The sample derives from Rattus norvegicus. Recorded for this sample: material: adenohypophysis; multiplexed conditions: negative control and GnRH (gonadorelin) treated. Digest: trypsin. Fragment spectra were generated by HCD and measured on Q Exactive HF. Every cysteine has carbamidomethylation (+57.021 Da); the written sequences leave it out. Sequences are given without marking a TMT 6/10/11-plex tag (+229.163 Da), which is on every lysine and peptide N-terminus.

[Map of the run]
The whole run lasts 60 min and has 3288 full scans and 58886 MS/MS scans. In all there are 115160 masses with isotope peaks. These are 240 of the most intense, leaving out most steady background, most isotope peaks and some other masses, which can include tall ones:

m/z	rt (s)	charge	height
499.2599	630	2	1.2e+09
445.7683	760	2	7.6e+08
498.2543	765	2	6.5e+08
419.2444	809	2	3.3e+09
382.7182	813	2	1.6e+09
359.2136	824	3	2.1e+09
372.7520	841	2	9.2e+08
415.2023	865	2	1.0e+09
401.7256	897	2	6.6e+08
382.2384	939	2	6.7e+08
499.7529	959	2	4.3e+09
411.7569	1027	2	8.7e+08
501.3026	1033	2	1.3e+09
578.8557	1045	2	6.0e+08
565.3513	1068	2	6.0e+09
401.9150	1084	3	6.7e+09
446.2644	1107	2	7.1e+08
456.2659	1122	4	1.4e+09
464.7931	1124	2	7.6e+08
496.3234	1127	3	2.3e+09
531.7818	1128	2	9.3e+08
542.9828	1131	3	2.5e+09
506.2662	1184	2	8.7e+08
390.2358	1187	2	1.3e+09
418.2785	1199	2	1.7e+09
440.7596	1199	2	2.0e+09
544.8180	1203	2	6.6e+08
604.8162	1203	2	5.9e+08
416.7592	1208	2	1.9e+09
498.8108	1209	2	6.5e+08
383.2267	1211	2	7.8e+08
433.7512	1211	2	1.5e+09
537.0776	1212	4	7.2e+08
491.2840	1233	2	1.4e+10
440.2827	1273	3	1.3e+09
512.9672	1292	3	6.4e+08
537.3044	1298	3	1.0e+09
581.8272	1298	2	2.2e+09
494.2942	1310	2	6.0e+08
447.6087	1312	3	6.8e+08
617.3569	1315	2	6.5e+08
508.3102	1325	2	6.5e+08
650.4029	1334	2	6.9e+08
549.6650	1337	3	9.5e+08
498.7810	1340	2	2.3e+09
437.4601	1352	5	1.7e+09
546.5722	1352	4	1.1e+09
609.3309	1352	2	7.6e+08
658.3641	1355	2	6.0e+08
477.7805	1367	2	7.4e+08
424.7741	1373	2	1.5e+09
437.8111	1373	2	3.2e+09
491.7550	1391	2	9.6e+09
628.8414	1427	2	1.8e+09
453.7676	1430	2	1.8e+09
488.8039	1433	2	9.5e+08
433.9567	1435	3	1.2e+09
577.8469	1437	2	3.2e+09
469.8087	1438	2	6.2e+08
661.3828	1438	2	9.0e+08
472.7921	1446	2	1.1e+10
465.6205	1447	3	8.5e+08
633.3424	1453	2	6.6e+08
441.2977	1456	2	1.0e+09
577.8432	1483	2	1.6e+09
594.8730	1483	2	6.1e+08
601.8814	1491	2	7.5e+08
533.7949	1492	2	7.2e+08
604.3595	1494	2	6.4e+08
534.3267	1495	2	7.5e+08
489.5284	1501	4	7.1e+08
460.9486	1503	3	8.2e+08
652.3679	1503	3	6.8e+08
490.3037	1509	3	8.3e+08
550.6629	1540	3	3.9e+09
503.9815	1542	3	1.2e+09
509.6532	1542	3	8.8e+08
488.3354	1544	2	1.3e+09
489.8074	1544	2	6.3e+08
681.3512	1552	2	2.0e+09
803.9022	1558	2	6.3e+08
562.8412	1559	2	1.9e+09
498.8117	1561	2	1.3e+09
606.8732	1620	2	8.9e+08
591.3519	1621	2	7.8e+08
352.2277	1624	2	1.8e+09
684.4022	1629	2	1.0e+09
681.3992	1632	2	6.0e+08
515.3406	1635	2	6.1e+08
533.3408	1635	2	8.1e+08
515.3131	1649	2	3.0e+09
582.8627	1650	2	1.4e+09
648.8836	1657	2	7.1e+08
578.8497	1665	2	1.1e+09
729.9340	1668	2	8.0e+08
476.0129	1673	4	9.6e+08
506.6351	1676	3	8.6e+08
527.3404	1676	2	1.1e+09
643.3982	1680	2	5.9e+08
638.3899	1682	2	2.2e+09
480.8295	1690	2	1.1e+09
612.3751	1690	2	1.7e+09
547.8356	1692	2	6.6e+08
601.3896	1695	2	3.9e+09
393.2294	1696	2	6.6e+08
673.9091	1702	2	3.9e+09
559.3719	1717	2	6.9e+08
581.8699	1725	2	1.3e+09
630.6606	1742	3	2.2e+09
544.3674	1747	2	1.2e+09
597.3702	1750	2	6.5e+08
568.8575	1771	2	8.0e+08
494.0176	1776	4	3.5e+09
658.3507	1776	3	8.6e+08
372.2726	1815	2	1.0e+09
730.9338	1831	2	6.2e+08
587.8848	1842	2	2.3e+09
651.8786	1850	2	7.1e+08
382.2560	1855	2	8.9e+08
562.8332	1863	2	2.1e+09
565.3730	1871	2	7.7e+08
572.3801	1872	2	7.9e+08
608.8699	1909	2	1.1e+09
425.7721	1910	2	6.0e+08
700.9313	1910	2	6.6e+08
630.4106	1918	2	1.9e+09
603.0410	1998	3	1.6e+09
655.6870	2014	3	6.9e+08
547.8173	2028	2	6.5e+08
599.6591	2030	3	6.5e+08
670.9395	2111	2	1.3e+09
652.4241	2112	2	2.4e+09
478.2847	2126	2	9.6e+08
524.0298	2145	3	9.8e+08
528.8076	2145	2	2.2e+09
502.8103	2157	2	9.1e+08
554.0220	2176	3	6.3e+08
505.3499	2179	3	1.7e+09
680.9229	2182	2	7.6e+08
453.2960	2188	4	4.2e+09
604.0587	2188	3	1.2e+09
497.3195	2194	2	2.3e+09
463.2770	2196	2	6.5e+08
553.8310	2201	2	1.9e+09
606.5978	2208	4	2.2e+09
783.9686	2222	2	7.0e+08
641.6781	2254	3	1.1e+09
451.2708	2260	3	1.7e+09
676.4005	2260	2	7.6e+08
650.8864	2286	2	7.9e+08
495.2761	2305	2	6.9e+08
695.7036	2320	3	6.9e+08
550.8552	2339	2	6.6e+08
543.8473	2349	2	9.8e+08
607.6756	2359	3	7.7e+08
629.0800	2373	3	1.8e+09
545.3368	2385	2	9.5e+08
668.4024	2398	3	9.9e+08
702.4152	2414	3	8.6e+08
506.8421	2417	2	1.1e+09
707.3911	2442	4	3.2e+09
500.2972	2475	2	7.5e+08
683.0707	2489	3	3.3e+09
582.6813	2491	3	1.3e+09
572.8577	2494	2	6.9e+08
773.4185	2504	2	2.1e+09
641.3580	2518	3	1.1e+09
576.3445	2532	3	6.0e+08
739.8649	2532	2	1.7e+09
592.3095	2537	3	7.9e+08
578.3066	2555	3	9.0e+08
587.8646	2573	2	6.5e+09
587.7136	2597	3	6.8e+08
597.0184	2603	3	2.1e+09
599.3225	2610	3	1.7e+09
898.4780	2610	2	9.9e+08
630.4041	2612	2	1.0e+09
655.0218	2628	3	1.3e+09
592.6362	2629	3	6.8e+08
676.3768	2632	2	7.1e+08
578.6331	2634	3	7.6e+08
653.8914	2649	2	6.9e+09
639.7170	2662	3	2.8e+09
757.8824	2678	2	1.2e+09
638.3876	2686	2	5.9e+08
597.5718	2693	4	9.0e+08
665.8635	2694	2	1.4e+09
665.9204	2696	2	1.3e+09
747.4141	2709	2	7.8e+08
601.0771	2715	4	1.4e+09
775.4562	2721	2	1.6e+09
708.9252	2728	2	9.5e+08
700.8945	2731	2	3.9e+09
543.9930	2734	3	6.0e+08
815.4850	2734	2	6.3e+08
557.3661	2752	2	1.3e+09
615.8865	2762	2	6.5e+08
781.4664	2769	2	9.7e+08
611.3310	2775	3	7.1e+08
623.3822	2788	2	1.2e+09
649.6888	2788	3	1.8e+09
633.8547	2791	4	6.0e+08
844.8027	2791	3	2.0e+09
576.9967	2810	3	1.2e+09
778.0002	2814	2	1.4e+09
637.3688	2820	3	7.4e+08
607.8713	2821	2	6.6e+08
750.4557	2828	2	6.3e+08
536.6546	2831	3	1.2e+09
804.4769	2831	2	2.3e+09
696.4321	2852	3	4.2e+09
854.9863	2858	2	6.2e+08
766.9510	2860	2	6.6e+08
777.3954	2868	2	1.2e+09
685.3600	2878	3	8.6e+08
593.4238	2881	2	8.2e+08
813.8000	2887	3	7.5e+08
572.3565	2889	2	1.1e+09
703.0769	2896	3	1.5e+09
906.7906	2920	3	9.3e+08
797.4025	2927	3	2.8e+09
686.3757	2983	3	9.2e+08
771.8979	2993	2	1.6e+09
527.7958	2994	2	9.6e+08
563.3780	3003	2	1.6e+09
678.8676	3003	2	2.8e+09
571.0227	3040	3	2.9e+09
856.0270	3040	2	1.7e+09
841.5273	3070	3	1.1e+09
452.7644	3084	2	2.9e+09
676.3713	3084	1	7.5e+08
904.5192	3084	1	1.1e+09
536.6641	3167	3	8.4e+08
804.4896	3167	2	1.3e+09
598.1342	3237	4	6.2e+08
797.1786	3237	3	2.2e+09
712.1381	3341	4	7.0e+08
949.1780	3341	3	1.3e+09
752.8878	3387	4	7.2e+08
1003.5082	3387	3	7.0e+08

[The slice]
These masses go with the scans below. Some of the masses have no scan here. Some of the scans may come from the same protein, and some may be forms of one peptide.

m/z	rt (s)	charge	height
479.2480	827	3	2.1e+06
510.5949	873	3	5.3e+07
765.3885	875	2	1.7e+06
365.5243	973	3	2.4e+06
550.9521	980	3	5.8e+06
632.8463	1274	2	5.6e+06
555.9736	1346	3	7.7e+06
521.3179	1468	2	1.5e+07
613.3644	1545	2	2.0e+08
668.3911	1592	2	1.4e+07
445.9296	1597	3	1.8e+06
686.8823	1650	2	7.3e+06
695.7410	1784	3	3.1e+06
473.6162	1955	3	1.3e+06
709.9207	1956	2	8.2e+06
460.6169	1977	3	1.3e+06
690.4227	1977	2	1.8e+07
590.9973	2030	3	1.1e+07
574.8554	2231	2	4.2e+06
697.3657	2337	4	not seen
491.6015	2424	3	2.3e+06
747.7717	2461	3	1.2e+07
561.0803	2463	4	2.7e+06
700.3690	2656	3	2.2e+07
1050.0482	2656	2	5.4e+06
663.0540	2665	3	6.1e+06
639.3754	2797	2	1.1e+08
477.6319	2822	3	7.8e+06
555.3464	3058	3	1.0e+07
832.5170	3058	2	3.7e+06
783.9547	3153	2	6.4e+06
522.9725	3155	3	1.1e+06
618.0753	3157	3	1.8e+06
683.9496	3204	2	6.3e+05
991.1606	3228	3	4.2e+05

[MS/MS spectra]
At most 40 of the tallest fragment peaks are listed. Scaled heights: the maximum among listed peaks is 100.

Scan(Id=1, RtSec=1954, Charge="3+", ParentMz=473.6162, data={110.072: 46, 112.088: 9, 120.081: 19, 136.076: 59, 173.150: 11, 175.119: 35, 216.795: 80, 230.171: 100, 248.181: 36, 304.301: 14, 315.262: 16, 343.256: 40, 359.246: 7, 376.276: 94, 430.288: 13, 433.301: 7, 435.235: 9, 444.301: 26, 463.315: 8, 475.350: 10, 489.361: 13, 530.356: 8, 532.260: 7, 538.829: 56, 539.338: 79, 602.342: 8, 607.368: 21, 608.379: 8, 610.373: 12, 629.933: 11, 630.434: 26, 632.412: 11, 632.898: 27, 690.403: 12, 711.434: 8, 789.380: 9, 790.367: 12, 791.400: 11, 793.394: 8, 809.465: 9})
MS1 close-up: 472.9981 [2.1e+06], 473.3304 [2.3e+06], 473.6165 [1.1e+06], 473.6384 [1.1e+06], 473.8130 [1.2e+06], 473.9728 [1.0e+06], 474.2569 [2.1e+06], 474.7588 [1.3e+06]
Interpreted peaks: 376.276 -> y1, 539.338 -> y2, 610.373 -> y3, 711.434 -> y4, 444.301 -> b2, 607.368 -> b3, 809.465 -> b5, 359.246 -> y1-NH3, 690.403 -> b4-H2O, 136.076 -> immonium Y, 230.171 -> cleaved tag
Peptide call: TIYTTAYK
Assignment confidence: 0.95
From: Dedicator of cyto-kinesis 1 (Dock1, A0ABK0LYE1)

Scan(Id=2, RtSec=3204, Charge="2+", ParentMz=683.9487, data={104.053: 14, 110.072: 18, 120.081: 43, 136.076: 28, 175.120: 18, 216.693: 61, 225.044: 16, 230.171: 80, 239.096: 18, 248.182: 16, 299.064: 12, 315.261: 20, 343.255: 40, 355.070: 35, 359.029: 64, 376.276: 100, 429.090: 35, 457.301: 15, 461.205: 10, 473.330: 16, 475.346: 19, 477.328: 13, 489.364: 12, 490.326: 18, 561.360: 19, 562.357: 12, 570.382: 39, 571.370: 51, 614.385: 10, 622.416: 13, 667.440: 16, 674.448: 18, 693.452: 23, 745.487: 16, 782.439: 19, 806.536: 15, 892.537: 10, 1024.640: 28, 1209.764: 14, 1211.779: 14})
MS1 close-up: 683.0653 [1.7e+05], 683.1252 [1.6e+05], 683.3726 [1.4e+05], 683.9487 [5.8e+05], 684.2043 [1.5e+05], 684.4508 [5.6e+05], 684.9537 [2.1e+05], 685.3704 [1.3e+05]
Interpreted peaks: 376.276 -> y1, 475.346 -> y2, 622.416 -> y3, 693.452 -> y4, 806.536 -> y5, 1024.640 -> y7, 343.255 -> b1, 490.326 -> b2, 561.360 -> b3, 674.448 -> b4, 745.487 -> b5, 315.261 -> a1, 120.081 -> immonium F, 230.171 -> cleaved tag
Peptide call: IFALAFVK
Assignment confidence: 0.99
From: Dedicator of cyto-kinesis 1 (Dock1, A0ABK0LYE1)

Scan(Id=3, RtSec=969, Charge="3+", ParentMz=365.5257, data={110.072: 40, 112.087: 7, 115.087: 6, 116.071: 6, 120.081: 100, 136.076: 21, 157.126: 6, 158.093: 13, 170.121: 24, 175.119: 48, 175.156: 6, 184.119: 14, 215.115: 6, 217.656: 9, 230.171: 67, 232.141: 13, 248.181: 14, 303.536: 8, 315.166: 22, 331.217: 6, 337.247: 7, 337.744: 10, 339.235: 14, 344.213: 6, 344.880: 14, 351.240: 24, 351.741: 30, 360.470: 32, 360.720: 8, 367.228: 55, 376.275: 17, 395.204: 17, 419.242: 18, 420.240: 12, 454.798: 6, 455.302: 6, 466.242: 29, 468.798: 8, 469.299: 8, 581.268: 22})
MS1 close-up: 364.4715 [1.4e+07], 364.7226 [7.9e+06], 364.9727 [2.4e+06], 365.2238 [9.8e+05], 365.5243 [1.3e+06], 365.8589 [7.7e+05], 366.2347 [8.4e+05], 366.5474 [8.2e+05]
Interpreted peaks: 175.119 -> y1, 232.141 -> y2, 395.204 -> y3, 466.242 -> y4, 581.268 -> y5, 367.228 -> b1, 184.119 -> b1++, 315.166 -> b3++, 158.093 -> y1-NH3, 215.115 -> y2-NH3, 339.235 -> a1, 110.072 -> immonium H, 112.087 -> immonium R-NH3, 120.081 -> immonium F, 136.076 -> immonium Y, 230.171 -> cleaved tag
Peptide call: HFDAYGR
Assignment confidence: 0.99
From: Teneurin transmembrane protein 4 (Tenm4, A0ABK0LJN5)

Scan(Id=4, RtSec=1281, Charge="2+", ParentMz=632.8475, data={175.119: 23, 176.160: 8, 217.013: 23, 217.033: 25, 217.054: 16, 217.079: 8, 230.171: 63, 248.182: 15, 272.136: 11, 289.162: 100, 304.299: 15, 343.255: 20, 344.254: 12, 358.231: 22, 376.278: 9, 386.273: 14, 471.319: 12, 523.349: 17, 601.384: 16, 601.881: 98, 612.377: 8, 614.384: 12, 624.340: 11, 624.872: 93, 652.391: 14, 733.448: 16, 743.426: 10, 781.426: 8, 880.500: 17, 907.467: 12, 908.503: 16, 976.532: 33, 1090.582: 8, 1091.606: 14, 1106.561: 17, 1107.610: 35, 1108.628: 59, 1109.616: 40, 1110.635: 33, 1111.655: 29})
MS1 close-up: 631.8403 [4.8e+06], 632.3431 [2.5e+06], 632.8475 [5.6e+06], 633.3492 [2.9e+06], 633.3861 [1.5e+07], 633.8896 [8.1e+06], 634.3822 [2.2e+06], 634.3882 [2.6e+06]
Interpreted peaks: 175.119 -> y1, 289.162 -> y2, 907.467 -> y7, 358.231 -> b1, 471.319 -> b2, 733.448 -> b4, 976.532 -> b6, 1090.582 -> b7, 272.136 -> y2-NH3, 624.340 -> prec-NH3++, 230.171 -> cleaved tag
Peptide call: QLYVQDNR
Assignment confidence: 0.70
From: Dedicator of cyto-kinesis 1 (Dock1, A0ABK0LYE1), if the peptide is right

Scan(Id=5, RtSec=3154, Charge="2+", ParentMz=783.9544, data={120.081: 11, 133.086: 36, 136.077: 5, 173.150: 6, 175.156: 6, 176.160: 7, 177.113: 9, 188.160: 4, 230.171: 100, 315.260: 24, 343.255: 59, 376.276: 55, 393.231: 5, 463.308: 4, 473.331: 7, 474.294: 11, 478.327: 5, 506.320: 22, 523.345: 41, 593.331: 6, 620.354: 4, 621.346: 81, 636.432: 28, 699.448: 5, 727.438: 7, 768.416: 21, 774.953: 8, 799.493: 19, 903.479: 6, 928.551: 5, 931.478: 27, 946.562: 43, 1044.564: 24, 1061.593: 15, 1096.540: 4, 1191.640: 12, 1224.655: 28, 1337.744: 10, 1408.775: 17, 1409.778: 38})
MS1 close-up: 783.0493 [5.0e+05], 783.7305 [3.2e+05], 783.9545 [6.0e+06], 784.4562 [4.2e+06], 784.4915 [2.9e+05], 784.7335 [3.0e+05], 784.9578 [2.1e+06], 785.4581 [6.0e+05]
Interpreted peaks: 376.276 -> y1, 523.345 -> y2, 636.432 -> y3, 799.493 -> y4, 946.562 -> y5, 1061.593 -> y6, 1224.655 -> y7, 343.255 -> b1, 506.320 -> b2, 621.346 -> b3, 768.416 -> b4, 931.478 -> b5, 1044.564 -> b6, 1191.640 -> b7, 315.260 -> a1, 478.327 -> a2, 903.479 -> a5, 774.953 -> prec-H2O++, 120.081 -> immonium F, 136.077 -> immonium Y, 230.171 -> cleaved tag
Peptide call: LYDFYLFK
Assignment confidence: 0.99
From: Glutamine-rich 1 (Qrich1, A0A8I6AW46)

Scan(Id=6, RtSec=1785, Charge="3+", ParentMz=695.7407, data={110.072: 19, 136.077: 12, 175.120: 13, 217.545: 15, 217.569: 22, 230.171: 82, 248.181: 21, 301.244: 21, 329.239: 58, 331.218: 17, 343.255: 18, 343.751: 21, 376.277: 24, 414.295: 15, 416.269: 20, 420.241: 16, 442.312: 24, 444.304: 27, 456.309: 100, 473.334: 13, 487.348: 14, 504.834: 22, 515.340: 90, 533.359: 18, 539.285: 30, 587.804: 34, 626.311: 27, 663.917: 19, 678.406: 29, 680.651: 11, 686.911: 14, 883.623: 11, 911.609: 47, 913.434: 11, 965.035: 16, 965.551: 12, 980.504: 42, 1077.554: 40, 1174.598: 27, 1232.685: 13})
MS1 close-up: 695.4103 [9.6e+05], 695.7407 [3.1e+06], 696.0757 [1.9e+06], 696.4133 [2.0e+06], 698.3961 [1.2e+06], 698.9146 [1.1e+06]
Interpreted peaks: 175.120 -> y1, 626.311 -> y5, 980.504 -> y9, 1077.554 -> y10, 539.285 -> y10++, 1174.598 -> y11, 587.804 -> y11++, 329.239 -> b1, 343.751 -> b2++, 911.609 -> b4, 456.309 -> b4++, 504.834 -> b5++, 301.244 -> a1, 230.171 -> cleaved tag
Peptide call: VKPQPPPSGLPPCPR
Assignment confidence: 0.99
From: Host cell factor 2 (Hcfc2, Q5RKG2)

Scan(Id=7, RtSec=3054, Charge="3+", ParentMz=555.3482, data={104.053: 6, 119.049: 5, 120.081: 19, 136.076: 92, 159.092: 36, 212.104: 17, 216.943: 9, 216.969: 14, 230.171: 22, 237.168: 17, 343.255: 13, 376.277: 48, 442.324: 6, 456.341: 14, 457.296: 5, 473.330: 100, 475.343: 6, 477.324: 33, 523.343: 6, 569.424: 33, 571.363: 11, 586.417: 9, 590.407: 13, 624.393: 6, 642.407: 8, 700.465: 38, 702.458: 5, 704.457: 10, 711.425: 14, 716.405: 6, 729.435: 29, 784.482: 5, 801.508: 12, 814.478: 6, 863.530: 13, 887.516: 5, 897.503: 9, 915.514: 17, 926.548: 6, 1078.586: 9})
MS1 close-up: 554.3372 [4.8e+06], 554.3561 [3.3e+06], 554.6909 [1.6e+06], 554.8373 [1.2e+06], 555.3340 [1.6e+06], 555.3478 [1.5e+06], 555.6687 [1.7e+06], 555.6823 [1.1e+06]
Interpreted peaks: 376.277 -> y1, 477.324 -> y2, 590.407 -> y3, 704.457 -> y4, 801.508 -> y5, 343.255 -> b1, 456.341 -> b2, 569.424 -> b3, 700.465 -> b4, 863.530 -> b5, 784.482 -> y5-NH3, 1078.586 -> y7-NH3, 212.104 -> internal PN, 104.053 -> immonium M, 136.076 -> immonium Y, 230.171 -> cleaved tag
Peptide call: LLLMYPNLTK
Assignment confidence: 0.99
From: Transmembrane protein 214 (Tmem214, A1L1L2)
Apparently also in the isolation window: LLDASWYLPK (3+, m/z 555.33): 473.330 -> y2, 571.363 -> b3, 586.417 -> y3, 642.407 -> b4, 729.435 -> b5, 915.514 -> b6

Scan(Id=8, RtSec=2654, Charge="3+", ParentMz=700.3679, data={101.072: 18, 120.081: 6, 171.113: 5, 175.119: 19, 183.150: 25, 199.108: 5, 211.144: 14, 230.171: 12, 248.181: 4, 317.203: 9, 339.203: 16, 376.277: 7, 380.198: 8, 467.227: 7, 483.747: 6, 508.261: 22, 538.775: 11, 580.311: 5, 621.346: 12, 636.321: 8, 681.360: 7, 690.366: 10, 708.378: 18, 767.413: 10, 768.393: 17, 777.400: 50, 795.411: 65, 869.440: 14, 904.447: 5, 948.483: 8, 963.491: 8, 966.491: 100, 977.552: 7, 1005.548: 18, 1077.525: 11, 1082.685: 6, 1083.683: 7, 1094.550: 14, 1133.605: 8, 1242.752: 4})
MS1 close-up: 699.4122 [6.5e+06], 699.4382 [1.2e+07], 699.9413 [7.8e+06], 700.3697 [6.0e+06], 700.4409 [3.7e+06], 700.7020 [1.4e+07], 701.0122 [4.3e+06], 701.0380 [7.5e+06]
Interpreted peaks: 175.119 -> y1, 467.227 -> y3, 580.311 -> y4, 681.360 -> y5, 768.393 -> y6, 869.440 -> y7, 966.491 -> y8, 483.747 -> y8++, 1094.550 -> y9, 508.261 -> b2, 621.346 -> b3, 708.378 -> b4, 795.411 -> b5, 1005.548 -> b7, 1133.605 -> b8, 948.483 -> y8-H2O, 1077.525 -> y9-NH3, 538.775 -> y9-H2O++, 690.366 -> b4-H2O, 777.400 -> b5-H2O, 767.413 -> a5, 977.552 -> a7, 171.113 -> internal PT-CO, 183.150 -> internal PI-CO, 199.108 -> internal PT, 211.144 -> internal PI, 339.203 -> internal PIQ, 101.072 -> immonium Q, 230.171 -> cleaved tag
Peptide call: YDLSSPIQPTSTLYER
Assignment confidence: 0.99
From: Transmembrane protein 214 (Tmem214, A1L1L2)

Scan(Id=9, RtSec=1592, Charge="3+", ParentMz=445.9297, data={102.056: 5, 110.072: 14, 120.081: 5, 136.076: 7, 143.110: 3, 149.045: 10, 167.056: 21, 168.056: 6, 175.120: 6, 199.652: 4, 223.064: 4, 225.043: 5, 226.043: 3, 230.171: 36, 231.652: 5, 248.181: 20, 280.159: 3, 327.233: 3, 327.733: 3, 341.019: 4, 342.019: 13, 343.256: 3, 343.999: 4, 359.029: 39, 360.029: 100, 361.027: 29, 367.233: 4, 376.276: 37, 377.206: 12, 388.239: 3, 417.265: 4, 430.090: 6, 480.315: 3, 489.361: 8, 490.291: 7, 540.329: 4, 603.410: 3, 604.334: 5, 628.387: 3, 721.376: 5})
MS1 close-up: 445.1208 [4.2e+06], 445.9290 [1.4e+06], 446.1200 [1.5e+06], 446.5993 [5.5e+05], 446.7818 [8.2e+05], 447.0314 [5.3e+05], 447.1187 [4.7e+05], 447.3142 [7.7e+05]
Interpreted peaks: 376.276 -> y1, 489.361 -> y2, 603.410 -> y3, 377.206 -> b1, 490.291 -> b2, 604.334 -> b3, 102.056 -> immonium E, 230.171 -> cleaved tag
Peptide call: M[+15.9949]INENLK
Assignment confidence: 0.98
From: Aldehyde dehydrogenase, dimeric NADP-preferring (Aldh3a1, P11883)

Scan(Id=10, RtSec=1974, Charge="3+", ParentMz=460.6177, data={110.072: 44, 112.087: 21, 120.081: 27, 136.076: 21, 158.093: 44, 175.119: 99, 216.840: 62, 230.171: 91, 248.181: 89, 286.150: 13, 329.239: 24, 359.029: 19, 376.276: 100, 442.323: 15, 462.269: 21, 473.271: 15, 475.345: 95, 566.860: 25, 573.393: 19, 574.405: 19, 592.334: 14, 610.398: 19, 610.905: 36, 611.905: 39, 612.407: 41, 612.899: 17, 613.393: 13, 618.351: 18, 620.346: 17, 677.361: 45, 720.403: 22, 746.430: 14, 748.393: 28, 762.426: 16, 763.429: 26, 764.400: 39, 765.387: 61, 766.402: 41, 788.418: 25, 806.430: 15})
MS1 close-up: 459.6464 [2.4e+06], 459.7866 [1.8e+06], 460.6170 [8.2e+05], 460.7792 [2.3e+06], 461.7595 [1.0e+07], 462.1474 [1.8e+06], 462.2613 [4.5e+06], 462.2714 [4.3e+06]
Interpreted peaks: 376.276 -> y1, 475.345 -> y2, 618.351 -> b4, 806.430 -> b6, 788.418 -> b6-H2O, 230.171 -> cleaved tag
Peptide call: MVGTTSVVK
Assignment confidence: 0.98
From: Glutamine-rich 1 (Qrich1, A0A8I6AW46)

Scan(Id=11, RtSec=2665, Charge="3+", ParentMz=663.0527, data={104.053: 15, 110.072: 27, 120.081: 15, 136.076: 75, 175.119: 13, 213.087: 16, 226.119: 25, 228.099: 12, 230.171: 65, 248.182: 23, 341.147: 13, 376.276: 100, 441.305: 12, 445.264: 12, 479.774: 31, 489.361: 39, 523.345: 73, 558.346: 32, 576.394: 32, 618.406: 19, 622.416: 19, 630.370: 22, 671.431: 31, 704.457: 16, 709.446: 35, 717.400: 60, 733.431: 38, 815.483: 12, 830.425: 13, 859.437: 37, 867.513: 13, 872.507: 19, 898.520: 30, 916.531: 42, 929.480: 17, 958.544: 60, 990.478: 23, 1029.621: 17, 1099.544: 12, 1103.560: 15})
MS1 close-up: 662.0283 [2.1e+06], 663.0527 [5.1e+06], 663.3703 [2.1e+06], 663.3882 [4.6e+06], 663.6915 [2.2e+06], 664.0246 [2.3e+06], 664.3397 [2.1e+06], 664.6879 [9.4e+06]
Interpreted peaks: 376.276 -> y1, 489.361 -> y2, 618.406 -> y3, 733.431 -> y4, 958.544 -> y6, 479.774 -> y6++, 445.264 -> b2, 558.346 -> b3, 671.431 -> b4, 815.483 -> b6, 916.531 -> b7, 1029.621 -> b8, 898.520 -> b7-H2O, 341.147 -> internal PQD, 230.171 -> cleaved tag
Peptide call: SQILSGTLPQDELK
Assignment confidence: 0.90
From: Dedicator of cyto-kinesis 1 (Dock1, A0ABK0LYE1)
Apparently also in the isolation window: ASELSPDSTYSVFK (3+, m/z 663.69): 523.345 -> y2, 622.416 -> y3, 630.370 -> b4, 709.446 -> y4, 717.400 -> b5, 872.507 -> y5, 929.480 -> b7

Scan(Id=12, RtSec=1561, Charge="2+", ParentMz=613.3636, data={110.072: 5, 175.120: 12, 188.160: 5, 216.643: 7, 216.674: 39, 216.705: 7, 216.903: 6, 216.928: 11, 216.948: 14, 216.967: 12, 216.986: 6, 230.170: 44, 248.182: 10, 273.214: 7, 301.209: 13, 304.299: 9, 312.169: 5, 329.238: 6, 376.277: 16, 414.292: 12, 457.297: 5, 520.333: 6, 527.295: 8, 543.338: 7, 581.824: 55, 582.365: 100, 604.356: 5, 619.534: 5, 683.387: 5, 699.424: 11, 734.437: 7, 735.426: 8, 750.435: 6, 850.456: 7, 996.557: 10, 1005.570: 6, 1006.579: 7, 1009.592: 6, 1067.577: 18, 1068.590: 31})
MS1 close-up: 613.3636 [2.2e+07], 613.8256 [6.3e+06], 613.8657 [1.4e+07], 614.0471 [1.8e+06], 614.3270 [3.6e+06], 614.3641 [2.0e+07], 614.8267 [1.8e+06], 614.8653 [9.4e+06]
Interpreted peaks: 376.277 -> y1, 520.333 -> y3, 683.387 -> y4, 301.209 -> b1, 414.292 -> b2, 543.338 -> b3, 850.456 -> b6, 273.214 -> a1, 604.356 -> prec-H2O++, 230.170 -> cleaved tag
Peptide call: ALEYGSK
Assignment confidence: 0.90
From: Zinc finger protein 483 (Zfp483, A6KDV6)

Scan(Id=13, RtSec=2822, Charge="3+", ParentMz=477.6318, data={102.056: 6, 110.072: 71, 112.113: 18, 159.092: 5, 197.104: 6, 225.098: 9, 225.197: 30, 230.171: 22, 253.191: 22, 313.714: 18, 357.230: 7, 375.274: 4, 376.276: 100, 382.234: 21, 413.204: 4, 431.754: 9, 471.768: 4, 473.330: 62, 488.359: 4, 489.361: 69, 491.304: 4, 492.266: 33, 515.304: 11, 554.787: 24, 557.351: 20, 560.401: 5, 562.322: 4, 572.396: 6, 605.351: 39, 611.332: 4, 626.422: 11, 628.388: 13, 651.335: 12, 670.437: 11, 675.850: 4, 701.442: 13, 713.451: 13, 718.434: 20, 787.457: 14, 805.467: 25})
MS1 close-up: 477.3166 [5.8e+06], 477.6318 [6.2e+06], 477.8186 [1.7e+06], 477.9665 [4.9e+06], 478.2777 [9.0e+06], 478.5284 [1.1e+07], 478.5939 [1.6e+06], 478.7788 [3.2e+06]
Interpreted peaks: 376.276 -> y1, 489.361 -> y2, 626.422 -> y3, 313.714 -> y3++, 713.451 -> y4, 357.230 -> y4++, 492.266 -> b2, 605.351 -> b3, 718.434 -> b4, 805.467 -> b5, 471.768 -> b6++, 787.457 -> b5-H2O, 197.104 -> internal SH-CO, 225.098 -> internal SH, 110.072 -> immonium H, 230.171 -> cleaved tag
Peptide call: FDLISHLK
Assignment confidence: 0.99
From: Zinc finger protein 483 (Zfp483, A6KDV6)

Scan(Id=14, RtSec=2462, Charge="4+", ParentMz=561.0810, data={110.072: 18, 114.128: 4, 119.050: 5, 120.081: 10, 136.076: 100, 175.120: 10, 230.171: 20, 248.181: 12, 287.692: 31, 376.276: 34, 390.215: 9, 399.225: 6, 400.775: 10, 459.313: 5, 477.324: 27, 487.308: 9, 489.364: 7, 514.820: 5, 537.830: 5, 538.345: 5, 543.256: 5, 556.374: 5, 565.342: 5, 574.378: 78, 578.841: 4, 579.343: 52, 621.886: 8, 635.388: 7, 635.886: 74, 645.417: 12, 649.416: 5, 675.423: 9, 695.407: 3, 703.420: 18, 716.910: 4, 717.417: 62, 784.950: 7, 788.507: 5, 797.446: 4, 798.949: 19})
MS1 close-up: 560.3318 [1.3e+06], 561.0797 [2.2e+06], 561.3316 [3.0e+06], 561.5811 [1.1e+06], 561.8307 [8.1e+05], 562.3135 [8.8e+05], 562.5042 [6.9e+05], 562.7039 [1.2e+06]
Interpreted peaks: 376.276 -> y1, 477.324 -> y2, 574.378 -> y3, 287.692 -> y3++, 645.417 -> y4, 400.775 -> b3++, 514.820 -> b5++, 579.343 -> b6++, 635.886 -> b7++, 717.417 -> b8++, 798.949 -> b9++, 459.313 -> y2-H2O, 136.076 -> immonium Y, 230.171 -> cleaved tag
Peptide call: VNKPMELYYAPTK
Assignment confidence: 0.99
From: E3 ubiquitin-protein ligase RING2 (Rnf2, A0A0G2JTP7)

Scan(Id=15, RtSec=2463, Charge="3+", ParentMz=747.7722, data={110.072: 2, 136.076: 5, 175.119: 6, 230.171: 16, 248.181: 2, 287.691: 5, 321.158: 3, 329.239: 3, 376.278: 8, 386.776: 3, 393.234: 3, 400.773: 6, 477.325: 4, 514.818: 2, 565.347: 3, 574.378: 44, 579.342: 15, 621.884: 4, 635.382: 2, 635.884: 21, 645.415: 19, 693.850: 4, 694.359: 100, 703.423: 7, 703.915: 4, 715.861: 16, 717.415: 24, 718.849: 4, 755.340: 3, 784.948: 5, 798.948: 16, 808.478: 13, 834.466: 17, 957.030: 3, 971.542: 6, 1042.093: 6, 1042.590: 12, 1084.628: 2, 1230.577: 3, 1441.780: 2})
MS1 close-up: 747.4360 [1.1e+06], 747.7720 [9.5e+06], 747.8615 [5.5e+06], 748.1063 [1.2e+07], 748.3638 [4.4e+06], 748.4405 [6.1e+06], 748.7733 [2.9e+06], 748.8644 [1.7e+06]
The same neutral mass as scan 14, in a different charge state and at about the same time. The peaks in common include scan 14's b7++, b8++, b9++, y1, y2, y3, y3++ and y4.
Interpreted peaks: 376.278 -> y1, 477.325 -> y2, 574.378 -> y3, 287.691 -> y3++, 645.415 -> y4, 808.478 -> y5, 971.542 -> y6, 1084.628 -> y7, 957.030 -> y12++, 329.239 -> b1, 400.773 -> b3++, 514.818 -> b5++, 579.342 -> b6++, 635.884 -> b7++, 717.415 -> b8++, 798.948 -> b9++, 834.466 -> b10++, 136.076 -> immonium Y, 230.171 -> cleaved tag
Peptide call: VNKPMELYYAPTK
Assignment confidence: 0.99
From: E3 ubiquitin-protein ligase RING2 (Rnf2, A0A0G2JTP7)

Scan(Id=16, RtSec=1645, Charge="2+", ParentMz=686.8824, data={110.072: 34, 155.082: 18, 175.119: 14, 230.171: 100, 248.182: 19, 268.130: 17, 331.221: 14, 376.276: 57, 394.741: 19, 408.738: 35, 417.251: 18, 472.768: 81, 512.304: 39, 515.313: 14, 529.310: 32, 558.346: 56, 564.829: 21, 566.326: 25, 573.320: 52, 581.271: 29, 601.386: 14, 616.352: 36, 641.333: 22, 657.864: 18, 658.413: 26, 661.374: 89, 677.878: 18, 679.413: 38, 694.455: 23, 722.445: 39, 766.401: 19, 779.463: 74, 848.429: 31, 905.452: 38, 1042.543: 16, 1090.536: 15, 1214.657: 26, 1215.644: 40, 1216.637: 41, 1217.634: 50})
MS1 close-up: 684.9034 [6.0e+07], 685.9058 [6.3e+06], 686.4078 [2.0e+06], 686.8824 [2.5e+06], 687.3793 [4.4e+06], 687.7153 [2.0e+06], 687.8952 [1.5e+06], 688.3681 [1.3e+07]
Interpreted peaks: 376.276 -> y1, 766.401 -> y4, 1042.543 -> y6, 331.221 -> b1, 677.878 -> prec-H2O++, 230.171 -> cleaved tag
Peptide call: TYLCETK
Assignment confidence: 0.90
From: Nuclear transcription factor, X-box binding-like 1 (Nfxl1, F1LNF3)

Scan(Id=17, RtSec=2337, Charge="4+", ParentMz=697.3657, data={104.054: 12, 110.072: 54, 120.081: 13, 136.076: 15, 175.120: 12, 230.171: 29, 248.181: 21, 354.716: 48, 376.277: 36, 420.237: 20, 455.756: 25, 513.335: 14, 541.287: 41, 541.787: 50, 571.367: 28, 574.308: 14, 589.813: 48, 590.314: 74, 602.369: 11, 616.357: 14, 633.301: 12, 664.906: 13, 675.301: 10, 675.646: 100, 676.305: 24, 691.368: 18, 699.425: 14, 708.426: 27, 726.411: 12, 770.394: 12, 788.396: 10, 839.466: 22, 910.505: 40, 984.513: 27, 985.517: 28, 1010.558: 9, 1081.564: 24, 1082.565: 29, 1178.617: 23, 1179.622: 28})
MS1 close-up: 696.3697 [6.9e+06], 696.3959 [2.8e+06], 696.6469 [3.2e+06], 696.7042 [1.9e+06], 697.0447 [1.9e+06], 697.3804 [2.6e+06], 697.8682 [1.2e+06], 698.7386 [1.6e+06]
Interpreted peaks: 376.277 -> y1, 513.335 -> y2, 770.394 -> y12++, 1010.558 -> b7, 574.308 -> b8++, 110.072 -> immonium H, 120.081 -> immonium F, 230.171 -> cleaved tag
Peptide call: NTLFGTFHVAHSSSLDDVDHK picked at isotope +1
Assignment confidence: 0.80
From: Stromal interaction molecule 1 (Stim1, P84903), if the peptide is right

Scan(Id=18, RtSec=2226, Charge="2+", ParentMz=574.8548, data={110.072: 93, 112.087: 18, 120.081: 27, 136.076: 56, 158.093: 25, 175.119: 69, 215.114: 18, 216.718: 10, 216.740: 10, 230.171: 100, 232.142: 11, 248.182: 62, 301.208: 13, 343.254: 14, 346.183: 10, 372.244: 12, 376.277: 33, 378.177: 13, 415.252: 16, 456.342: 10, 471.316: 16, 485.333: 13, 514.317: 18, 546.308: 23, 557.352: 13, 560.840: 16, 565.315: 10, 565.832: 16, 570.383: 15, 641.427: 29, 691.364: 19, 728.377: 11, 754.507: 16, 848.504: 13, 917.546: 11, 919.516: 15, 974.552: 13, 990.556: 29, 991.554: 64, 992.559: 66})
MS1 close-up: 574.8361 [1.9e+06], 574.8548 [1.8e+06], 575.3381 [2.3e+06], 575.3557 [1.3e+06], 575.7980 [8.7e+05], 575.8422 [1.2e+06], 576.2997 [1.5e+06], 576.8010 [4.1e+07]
Interpreted peaks: 175.119 -> y1, 232.142 -> y2, 565.315 -> y5, 848.504 -> y8, 301.208 -> b1, 372.244 -> b2, 485.333 -> b3, 641.427 -> b5, 754.507 -> b6, 158.093 -> y1-NH3, 215.114 -> y2-NH3, 378.177 -> y3-NH3, 112.087 -> immonium R-NH3, 136.076 -> immonium Y, 230.171 -> cleaved tag
Peptide call: AALVGIYGR
Assignment confidence: 0.99
From: Teneurin transmembrane protein 4 (Tenm4, A0ABK0LJN5)

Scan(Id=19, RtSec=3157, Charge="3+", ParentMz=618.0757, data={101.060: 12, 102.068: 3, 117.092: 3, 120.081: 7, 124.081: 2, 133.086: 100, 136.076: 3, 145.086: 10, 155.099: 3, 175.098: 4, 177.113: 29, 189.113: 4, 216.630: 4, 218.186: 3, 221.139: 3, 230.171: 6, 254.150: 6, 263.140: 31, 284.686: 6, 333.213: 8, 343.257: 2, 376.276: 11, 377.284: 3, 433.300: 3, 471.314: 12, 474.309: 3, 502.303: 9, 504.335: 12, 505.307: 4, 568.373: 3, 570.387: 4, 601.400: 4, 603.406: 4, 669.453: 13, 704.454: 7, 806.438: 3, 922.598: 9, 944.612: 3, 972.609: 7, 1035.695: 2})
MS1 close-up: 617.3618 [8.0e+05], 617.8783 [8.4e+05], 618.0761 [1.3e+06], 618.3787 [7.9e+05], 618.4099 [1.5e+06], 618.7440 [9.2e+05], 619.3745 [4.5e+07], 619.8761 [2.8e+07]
Interpreted peaks: 376.276 -> y1, 504.335 -> y2, 603.406 -> y3, 704.454 -> y4, 343.257 -> b1, 570.387 -> b3, 669.453 -> b4, 922.598 -> b7, 1035.695 -> b8, 230.171 -> cleaved tag
Peptide call: ILNVPVGLLTVQK
Assignment confidence: 0.99
From: Dedicator of cyto-kinesis 1 (Dock1, A0ABK0LYE1)

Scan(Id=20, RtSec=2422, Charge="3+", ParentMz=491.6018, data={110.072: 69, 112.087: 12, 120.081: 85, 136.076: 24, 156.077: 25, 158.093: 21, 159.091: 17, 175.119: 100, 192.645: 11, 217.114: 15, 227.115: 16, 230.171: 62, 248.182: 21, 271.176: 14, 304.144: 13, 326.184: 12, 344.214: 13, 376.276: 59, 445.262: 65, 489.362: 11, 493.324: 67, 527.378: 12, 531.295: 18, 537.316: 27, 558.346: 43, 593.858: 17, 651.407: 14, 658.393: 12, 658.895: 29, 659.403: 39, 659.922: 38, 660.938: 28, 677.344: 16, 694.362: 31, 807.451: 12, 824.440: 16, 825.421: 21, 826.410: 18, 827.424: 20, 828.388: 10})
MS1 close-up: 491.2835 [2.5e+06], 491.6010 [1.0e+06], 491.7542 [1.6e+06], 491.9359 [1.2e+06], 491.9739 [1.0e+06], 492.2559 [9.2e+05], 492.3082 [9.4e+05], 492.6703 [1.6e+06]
Interpreted peaks: 156.077 -> y1, 227.115 -> y2, 326.184 -> y3, 344.214 -> b1, 445.262 -> b2, 558.346 -> b3, 110.072 -> immonium H, 120.081 -> immonium F, 230.171 -> cleaved tag
Peptide call: NTLFGTFHVAH
Assignment confidence: 0.99
From: Stromal interaction molecule 1 (Stim1, P84903)

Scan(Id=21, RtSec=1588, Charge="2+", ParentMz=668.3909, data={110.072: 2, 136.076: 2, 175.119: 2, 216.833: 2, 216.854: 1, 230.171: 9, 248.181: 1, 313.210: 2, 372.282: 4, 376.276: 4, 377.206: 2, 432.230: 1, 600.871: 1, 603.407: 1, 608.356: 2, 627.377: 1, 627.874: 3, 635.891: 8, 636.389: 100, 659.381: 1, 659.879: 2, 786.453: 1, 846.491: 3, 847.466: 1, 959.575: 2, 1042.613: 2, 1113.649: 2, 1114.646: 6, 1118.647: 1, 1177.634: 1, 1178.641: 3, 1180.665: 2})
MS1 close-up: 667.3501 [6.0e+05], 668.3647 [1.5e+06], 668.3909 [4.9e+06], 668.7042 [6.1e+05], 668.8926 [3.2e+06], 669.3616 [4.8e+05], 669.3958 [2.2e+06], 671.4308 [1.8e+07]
The same neutral mass as scan 9, in a different charge state and at about the same time. The peaks in common include scan 9's b1, y1 and y3.
Interpreted peaks: 376.276 -> y1, 603.407 -> y3, 846.491 -> y5, 959.575 -> y6, 377.206 -> b1, 636.389 -> prec-CH4SO++, 659.381 -> prec-H2O++, 659.879 -> prec-NH3++, 230.171 -> cleaved tag
Peptide call: M[+15.9949]INENLK
Assignment confidence: 0.90
From: Aldehyde dehydrogenase, dimeric NADP-preferring (Aldh3a1, P11883)

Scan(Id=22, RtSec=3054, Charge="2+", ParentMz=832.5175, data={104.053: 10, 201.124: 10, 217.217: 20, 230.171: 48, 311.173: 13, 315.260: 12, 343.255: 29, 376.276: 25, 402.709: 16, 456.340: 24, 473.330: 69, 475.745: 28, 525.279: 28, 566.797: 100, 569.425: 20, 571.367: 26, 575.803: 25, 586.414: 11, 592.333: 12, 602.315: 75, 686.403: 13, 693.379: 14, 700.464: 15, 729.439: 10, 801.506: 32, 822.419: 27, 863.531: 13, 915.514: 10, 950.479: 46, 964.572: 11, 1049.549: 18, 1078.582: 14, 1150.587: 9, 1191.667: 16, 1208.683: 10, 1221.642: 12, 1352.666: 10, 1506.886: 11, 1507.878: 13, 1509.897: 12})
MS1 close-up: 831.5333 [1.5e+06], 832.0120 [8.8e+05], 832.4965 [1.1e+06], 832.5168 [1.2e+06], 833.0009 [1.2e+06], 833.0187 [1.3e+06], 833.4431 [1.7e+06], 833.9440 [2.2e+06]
Same neutral mass as scan 7, in a different charge state and at about the same time. Recurring here: that scan's b1, b2, b3, b4, b5, y1 and y5.
Interpreted peaks: 376.276 -> y1, 801.506 -> y5, 964.572 -> y6, 343.255 -> b1, 456.340 -> b2, 569.425 -> b3, 700.464 -> b4, 863.531 -> b5, 1078.582 -> y7-NH3, 1191.667 -> y8-NH3, 315.260 -> a1, 104.053 -> immonium M, 230.171 -> cleaved tag
Peptide call: LLLMYPNLTK
Assignment confidence: 0.99
From: Transmembrane protein 214 (Tmem214, A1L1L2)
Apparently also in the isolation window: LLDASWYLPK (2+, m/z 832.50): 473.330 -> y2, 571.367 -> b3, 586.414 -> y3, 729.439 -> b5, 915.514 -> b6

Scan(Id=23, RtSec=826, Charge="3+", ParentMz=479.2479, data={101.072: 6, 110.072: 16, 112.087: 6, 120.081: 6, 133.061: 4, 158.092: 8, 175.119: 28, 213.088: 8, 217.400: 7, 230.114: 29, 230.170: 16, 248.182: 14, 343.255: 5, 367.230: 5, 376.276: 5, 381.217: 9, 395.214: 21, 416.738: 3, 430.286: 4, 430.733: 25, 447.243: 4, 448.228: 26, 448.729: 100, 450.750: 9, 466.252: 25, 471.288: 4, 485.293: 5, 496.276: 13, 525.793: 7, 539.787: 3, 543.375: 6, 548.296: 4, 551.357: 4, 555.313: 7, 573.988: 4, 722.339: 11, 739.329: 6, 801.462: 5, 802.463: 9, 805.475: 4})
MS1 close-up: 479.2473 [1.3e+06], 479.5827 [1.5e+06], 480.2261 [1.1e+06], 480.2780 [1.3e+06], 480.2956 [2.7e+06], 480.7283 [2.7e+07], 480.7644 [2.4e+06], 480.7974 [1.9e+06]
Interpreted peaks: none
Peptide call: unidentified

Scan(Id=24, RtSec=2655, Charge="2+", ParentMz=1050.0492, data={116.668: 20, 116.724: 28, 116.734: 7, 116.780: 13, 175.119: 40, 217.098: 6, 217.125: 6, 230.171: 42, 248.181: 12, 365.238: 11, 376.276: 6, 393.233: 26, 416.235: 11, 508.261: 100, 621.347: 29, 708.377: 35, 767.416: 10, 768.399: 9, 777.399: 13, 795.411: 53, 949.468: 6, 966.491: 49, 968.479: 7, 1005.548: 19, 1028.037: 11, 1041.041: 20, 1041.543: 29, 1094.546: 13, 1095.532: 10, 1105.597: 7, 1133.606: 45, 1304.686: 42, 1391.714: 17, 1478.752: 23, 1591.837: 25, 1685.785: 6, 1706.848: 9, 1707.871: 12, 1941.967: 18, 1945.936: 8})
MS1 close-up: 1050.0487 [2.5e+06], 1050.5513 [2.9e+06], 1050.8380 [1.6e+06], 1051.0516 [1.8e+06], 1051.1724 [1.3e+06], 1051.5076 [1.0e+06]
Same neutral mass as scan 8, at another charge and at about the same time. Recurring here: that scan's b3, b4, b5, b7, b8, y1, y8 and y9.
Interpreted peaks: 175.119 -> y1, 966.491 -> y8, 1094.546 -> y9, 1304.686 -> y11, 1391.714 -> y12, 1478.752 -> y13, 1591.837 -> y14, 1706.848 -> y15, 393.233 -> b1, 508.261 -> b2, 621.347 -> b3, 708.377 -> b4, 795.411 -> b5, 1005.548 -> b7, 1133.606 -> b8, 949.468 -> y8-NH3, 777.399 -> b5-H2O, 365.238 -> a1, 767.416 -> a5, 1041.041 -> prec-H2O++, 1041.543 -> prec-NH3++, 230.171 -> cleaved tag
Peptide call: YDLSSPIQPTSTLYER
Assignment confidence: 0.99
From: Transmembrane protein 214 (Tmem214, A1L1L2)

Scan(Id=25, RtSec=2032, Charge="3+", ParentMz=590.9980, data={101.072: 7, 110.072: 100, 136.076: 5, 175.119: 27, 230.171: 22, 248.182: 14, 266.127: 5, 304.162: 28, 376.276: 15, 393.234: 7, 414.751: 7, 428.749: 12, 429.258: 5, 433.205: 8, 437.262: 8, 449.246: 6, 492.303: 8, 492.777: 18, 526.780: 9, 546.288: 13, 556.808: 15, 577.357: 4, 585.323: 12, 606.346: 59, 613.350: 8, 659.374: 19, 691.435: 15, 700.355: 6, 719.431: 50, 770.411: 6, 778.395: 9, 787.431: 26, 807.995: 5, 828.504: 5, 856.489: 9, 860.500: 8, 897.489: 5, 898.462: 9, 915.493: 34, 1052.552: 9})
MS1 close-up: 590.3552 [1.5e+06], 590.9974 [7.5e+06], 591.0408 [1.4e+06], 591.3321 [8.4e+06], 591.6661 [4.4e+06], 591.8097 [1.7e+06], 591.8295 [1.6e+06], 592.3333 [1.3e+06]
Interpreted peaks: 175.119 -> y1, 304.162 -> y2, 433.205 -> y3, 546.288 -> y4, 659.374 -> y5, 787.431 -> y6, 915.493 -> y7, 1052.552 -> y8, 526.780 -> y8++, 393.234 -> b1, 492.303 -> b2, 606.346 -> b3, 719.431 -> b4, 856.489 -> b5, 428.749 -> b5++, 492.777 -> b6++, 556.808 -> b7++, 613.350 -> b8++, 770.411 -> y6-NH3, 897.489 -> y7-H2O, 898.462 -> y7-NH3, 449.246 -> y7-H2O++, 691.435 -> a4, 585.323 -> prec-NH3+++, 266.127 -> internal HQ, 101.072 -> immonium Q, 110.072 -> immonium H, 136.076 -> immonium Y, 230.171 -> cleaved tag
Peptide call: YVNIHQQLLEER
Assignment confidence: 0.99
From: Tetratricopeptide repeat protein 27 (Ttc27, D3ZTG2)

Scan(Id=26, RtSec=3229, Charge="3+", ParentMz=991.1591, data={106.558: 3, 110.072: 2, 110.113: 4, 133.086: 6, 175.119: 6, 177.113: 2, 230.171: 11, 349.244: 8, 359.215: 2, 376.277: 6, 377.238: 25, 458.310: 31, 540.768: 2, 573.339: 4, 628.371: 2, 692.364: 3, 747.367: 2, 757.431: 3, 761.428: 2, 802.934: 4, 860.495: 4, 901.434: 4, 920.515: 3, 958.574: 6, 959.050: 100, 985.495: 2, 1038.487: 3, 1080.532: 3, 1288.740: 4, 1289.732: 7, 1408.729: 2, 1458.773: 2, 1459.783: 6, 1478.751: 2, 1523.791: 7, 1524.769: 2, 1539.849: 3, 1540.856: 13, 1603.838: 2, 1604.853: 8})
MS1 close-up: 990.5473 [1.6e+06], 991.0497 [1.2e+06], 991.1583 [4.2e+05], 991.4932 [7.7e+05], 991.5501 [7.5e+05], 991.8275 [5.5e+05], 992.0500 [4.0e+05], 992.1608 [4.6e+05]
Interpreted peaks: 376.277 -> y1, 901.434 -> y5, 1038.487 -> y6, 747.367 -> y10++, 359.215 -> b1, 757.431 -> b5, 1080.532 -> b7, 1478.751 -> b11, 985.495 -> prec-NH3+++, 110.072 -> immonium H, 230.171 -> cleaved tag
Peptide call: ETPSLYCLLGDVLQDHSCYDK
Assignment confidence: 0.90
From: Tetratricopeptide repeat protein 27 (Ttc27, D3ZTG2)

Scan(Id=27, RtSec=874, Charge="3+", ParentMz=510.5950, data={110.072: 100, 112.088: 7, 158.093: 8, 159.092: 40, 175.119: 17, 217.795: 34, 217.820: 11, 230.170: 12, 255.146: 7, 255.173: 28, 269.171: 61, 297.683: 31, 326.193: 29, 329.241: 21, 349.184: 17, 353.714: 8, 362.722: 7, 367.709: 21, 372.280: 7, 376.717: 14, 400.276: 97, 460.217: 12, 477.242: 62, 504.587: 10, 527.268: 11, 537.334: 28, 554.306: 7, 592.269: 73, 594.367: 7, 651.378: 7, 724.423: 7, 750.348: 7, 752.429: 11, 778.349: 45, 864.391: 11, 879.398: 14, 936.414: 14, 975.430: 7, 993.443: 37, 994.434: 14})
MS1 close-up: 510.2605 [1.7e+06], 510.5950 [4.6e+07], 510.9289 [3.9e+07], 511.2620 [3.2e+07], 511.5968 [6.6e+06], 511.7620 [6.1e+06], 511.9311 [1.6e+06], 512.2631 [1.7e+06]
Interpreted peaks: 175.119 -> y1, 349.184 -> y3, 477.242 -> y4, 592.269 -> y5, 778.349 -> y6, 879.398 -> y7, 936.414 -> y8, 993.443 -> y9, 329.241 -> b1, 400.276 -> b2, 537.334 -> b3, 269.171 -> b3++, 297.683 -> b4++, 651.378 -> b5, 326.193 -> b5++, 752.429 -> b6, 376.717 -> b6++, 527.268 -> b8++, 158.093 -> y1-NH3, 460.217 -> y4-NH3, 975.430 -> y9-H2O, 367.709 -> b6-H2O++, 372.280 -> a2, 504.587 -> prec-H2O+++, 110.072 -> immonium H, 112.088 -> immonium R-NH3, 159.092 -> immonium W, 230.170 -> cleaved tag
Peptide call: VAHGGTWDQSSR
Assignment confidence: 0.99
From: Aldehyde dehydrogenase, dimeric NADP-preferring (Aldh3a1, P11883)

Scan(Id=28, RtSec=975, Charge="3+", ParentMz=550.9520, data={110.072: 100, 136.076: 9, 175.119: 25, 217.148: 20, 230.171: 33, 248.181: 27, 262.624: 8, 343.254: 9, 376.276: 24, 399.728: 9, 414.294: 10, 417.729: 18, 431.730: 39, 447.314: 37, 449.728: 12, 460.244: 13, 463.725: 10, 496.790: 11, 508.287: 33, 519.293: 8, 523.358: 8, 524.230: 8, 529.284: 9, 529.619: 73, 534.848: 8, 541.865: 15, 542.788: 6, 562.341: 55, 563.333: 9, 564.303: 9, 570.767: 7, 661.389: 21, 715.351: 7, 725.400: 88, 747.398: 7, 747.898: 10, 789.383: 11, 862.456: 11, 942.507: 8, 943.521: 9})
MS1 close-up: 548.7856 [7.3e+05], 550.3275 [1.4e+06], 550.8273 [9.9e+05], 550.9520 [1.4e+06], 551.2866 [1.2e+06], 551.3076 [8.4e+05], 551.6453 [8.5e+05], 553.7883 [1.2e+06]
Interpreted peaks: none
Peptide call: no confident match

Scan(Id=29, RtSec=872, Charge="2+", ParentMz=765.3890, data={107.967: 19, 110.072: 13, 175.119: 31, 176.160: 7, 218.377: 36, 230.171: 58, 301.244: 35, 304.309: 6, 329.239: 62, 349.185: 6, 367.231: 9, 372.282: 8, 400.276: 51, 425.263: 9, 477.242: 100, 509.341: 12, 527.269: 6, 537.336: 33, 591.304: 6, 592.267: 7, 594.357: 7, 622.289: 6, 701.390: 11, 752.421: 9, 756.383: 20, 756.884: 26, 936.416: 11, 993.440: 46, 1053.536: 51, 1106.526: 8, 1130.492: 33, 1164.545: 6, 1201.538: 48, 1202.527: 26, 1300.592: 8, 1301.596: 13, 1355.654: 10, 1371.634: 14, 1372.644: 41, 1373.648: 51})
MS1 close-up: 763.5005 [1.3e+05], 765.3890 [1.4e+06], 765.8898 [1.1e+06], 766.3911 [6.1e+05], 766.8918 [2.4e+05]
Same neutral mass as scan 27, in a different charge state and at about the same time. Recurring here: scan 27's b6, b8++, y1, y3, y4, y5, y8 and y9.
Interpreted peaks: 175.119 -> y1, 349.185 -> y3, 477.242 -> y4, 592.267 -> y5, 936.416 -> y8, 993.440 -> y9, 1130.492 -> y10, 1201.538 -> y11, 329.239 -> b1, 400.276 -> b2, 537.336 -> b3, 594.357 -> b4, 752.421 -> b6, 1053.536 -> b8, 527.269 -> b8++, 591.304 -> b9++, 1355.654 -> b11, 301.244 -> a1, 372.282 -> a2, 509.341 -> a3, 756.383 -> prec-H2O++, 756.884 -> prec-NH3++, 110.072 -> immonium H, 230.171 -> cleaved tag
Peptide call: VAHGGTWDQSSR
Assignment confidence: 0.99
From: Aldehyde dehydrogenase, dimeric NADP-preferring (Aldh3a1, P11883)

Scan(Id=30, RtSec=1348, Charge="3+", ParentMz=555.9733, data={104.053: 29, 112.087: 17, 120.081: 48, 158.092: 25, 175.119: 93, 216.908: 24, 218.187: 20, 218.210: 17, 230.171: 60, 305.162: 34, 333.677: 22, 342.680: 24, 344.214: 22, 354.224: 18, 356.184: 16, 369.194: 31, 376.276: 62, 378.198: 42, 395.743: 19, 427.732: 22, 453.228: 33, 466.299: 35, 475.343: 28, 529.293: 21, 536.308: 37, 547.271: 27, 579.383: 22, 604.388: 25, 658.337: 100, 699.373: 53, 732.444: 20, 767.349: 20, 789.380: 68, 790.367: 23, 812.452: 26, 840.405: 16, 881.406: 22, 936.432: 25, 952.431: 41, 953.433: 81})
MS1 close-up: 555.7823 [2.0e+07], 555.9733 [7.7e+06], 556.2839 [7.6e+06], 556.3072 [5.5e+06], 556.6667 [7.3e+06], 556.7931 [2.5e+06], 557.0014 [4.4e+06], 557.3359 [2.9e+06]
Interpreted peaks: 376.276 -> y1, 536.308 -> y2, 699.373 -> y3, 812.452 -> y4, 342.680 -> b4++, 378.198 -> b5++, 427.732 -> b6++, 333.677 -> b4-H2O++, 369.194 -> b5-H2O++, 230.171 -> cleaved tag
Peptide call: ESHTAVIYCK
Assignment confidence: 0.99
From: Host cell factor 2 (Hcfc2, Q5RKG2)
Apparently also in the isolation window: NANEMFR (2+, m/z 555.78): 175.119 -> y1, 453.228 -> y3, 529.293 -> b3, 658.337 -> b4, 767.349 -> y6, 789.380 -> b5

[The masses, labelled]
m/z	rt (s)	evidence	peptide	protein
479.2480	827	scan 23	unknown	-
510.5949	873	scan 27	VAHGGTWDQSSR	Aldh3a1
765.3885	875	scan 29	VAHGGTWDQSSR	Aldh3a1
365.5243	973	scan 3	HFDAYGR	Tenm4
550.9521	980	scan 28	unknown	-
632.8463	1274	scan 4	QLYVQDNR (uncertain)	Dock1, if the peptide is right
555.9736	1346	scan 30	ESHTAVIYCK	Hcfc2
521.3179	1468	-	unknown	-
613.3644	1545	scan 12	ALEYGSK	Zfp483
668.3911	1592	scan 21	M[+15.9949]INENLK	Aldh3a1
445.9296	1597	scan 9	M[+15.9949]INENLK	Aldh3a1
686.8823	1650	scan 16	TYLCETK	Nfxl1
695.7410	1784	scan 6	VKPQPPPSGLPPCPR	Hcfc2
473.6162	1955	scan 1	TIYTTAYK	Dock1
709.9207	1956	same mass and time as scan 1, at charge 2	TIYTTAYK	Dock1
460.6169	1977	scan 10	MVGTTSVVK	Qrich1
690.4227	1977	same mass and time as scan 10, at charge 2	MVGTTSVVK	Qrich1
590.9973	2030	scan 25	YVNIHQQLLEER	Ttc27
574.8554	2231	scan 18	AALVGIYGR	Tenm4
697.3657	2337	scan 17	NTLFGTFHVAHSSSLDDVDHK picked at isotope +1 (uncertain)	Stim1, if the peptide is right
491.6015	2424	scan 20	NTLFGTFHVAH	Stim1
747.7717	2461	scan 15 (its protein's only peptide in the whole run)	VNKPMELYYAPTK	Rnf2 (rests on one peptide)
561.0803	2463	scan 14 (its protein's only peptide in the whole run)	VNKPMELYYAPTK	Rnf2 (rests on one peptide)
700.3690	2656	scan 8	YDLSSPIQPTSTLYER	Tmem214
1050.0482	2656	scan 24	YDLSSPIQPTSTLYER	Tmem214
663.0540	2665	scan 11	SQILSGTLPQDELK	Dock1
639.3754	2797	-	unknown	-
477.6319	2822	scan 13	FDLISHLK	Zfp483
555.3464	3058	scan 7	LLLMYPNLTK	Tmem214
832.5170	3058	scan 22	LLLMYPNLTK	Tmem214
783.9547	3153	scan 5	LYDFYLFK	Qrich1
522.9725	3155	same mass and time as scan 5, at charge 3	LYDFYLFK	Qrich1
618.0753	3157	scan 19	ILNVPVGLLTVQK	Dock1
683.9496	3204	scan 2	IFALAFVK	Dock1
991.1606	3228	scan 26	ETPSLYCLLGDVLQDHSCYDK	Ttc27

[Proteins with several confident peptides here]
- Scans 1, 2, 11 and 19: 4 peptides of Dedicator of cyto-kinesis 1 (Dock1, A0ABK0LYE1). These scans cover residues 130-143, 549-556, 846-858 and 1483-1490 of its 1885 residues. Scan 4 may belong here too.
- Scans 3 and 18: 2 peptides of Teneurin transmembrane protein 4 (Tenm4, A0ABK0LJN5). These scans cover residues 568-576 and 2239-2245 of its 2864 residues.
- Scans 5 and 10: 2 peptides of Glutamine-rich 1 (Qrich1, A0A8I6AW46). These scans cover residues 362-370 and 706-713 of its 777 residues.
- Scans 6 and 30: 2 peptides of Host cell factor 2 (Hcfc2, Q5RKG2). These scans cover residues 113-127 and 191-200 of its 723 residues.
- Scans 7, 8, 22 and 24: 2 peptides of Transmembrane protein 214 (Tmem214, A1L1L2). These scans cover residues 45-60 and 299-308 of its 685 residues.
- Scans 9, 21, 27 and 29: 2 peptides of Aldehyde dehydrogenase, dimeric NADP-preferring (Aldh3a1, P11883). These scans cover residues 36-42 and 303-314 of its 453 residues.
- Scans 12 and 13: 2 peptides of Zinc finger protein 483 (Zfp483, A6KDV6). These scans cover residues 222-229 and 452-458 of its 733 residues.
- Scans 25 and 26: 2 peptides of Tetratricopeptide repeat protein 27 (Ttc27, D3ZTG2). These scans cover residues 192-203 and 501-521 of its 854 residues.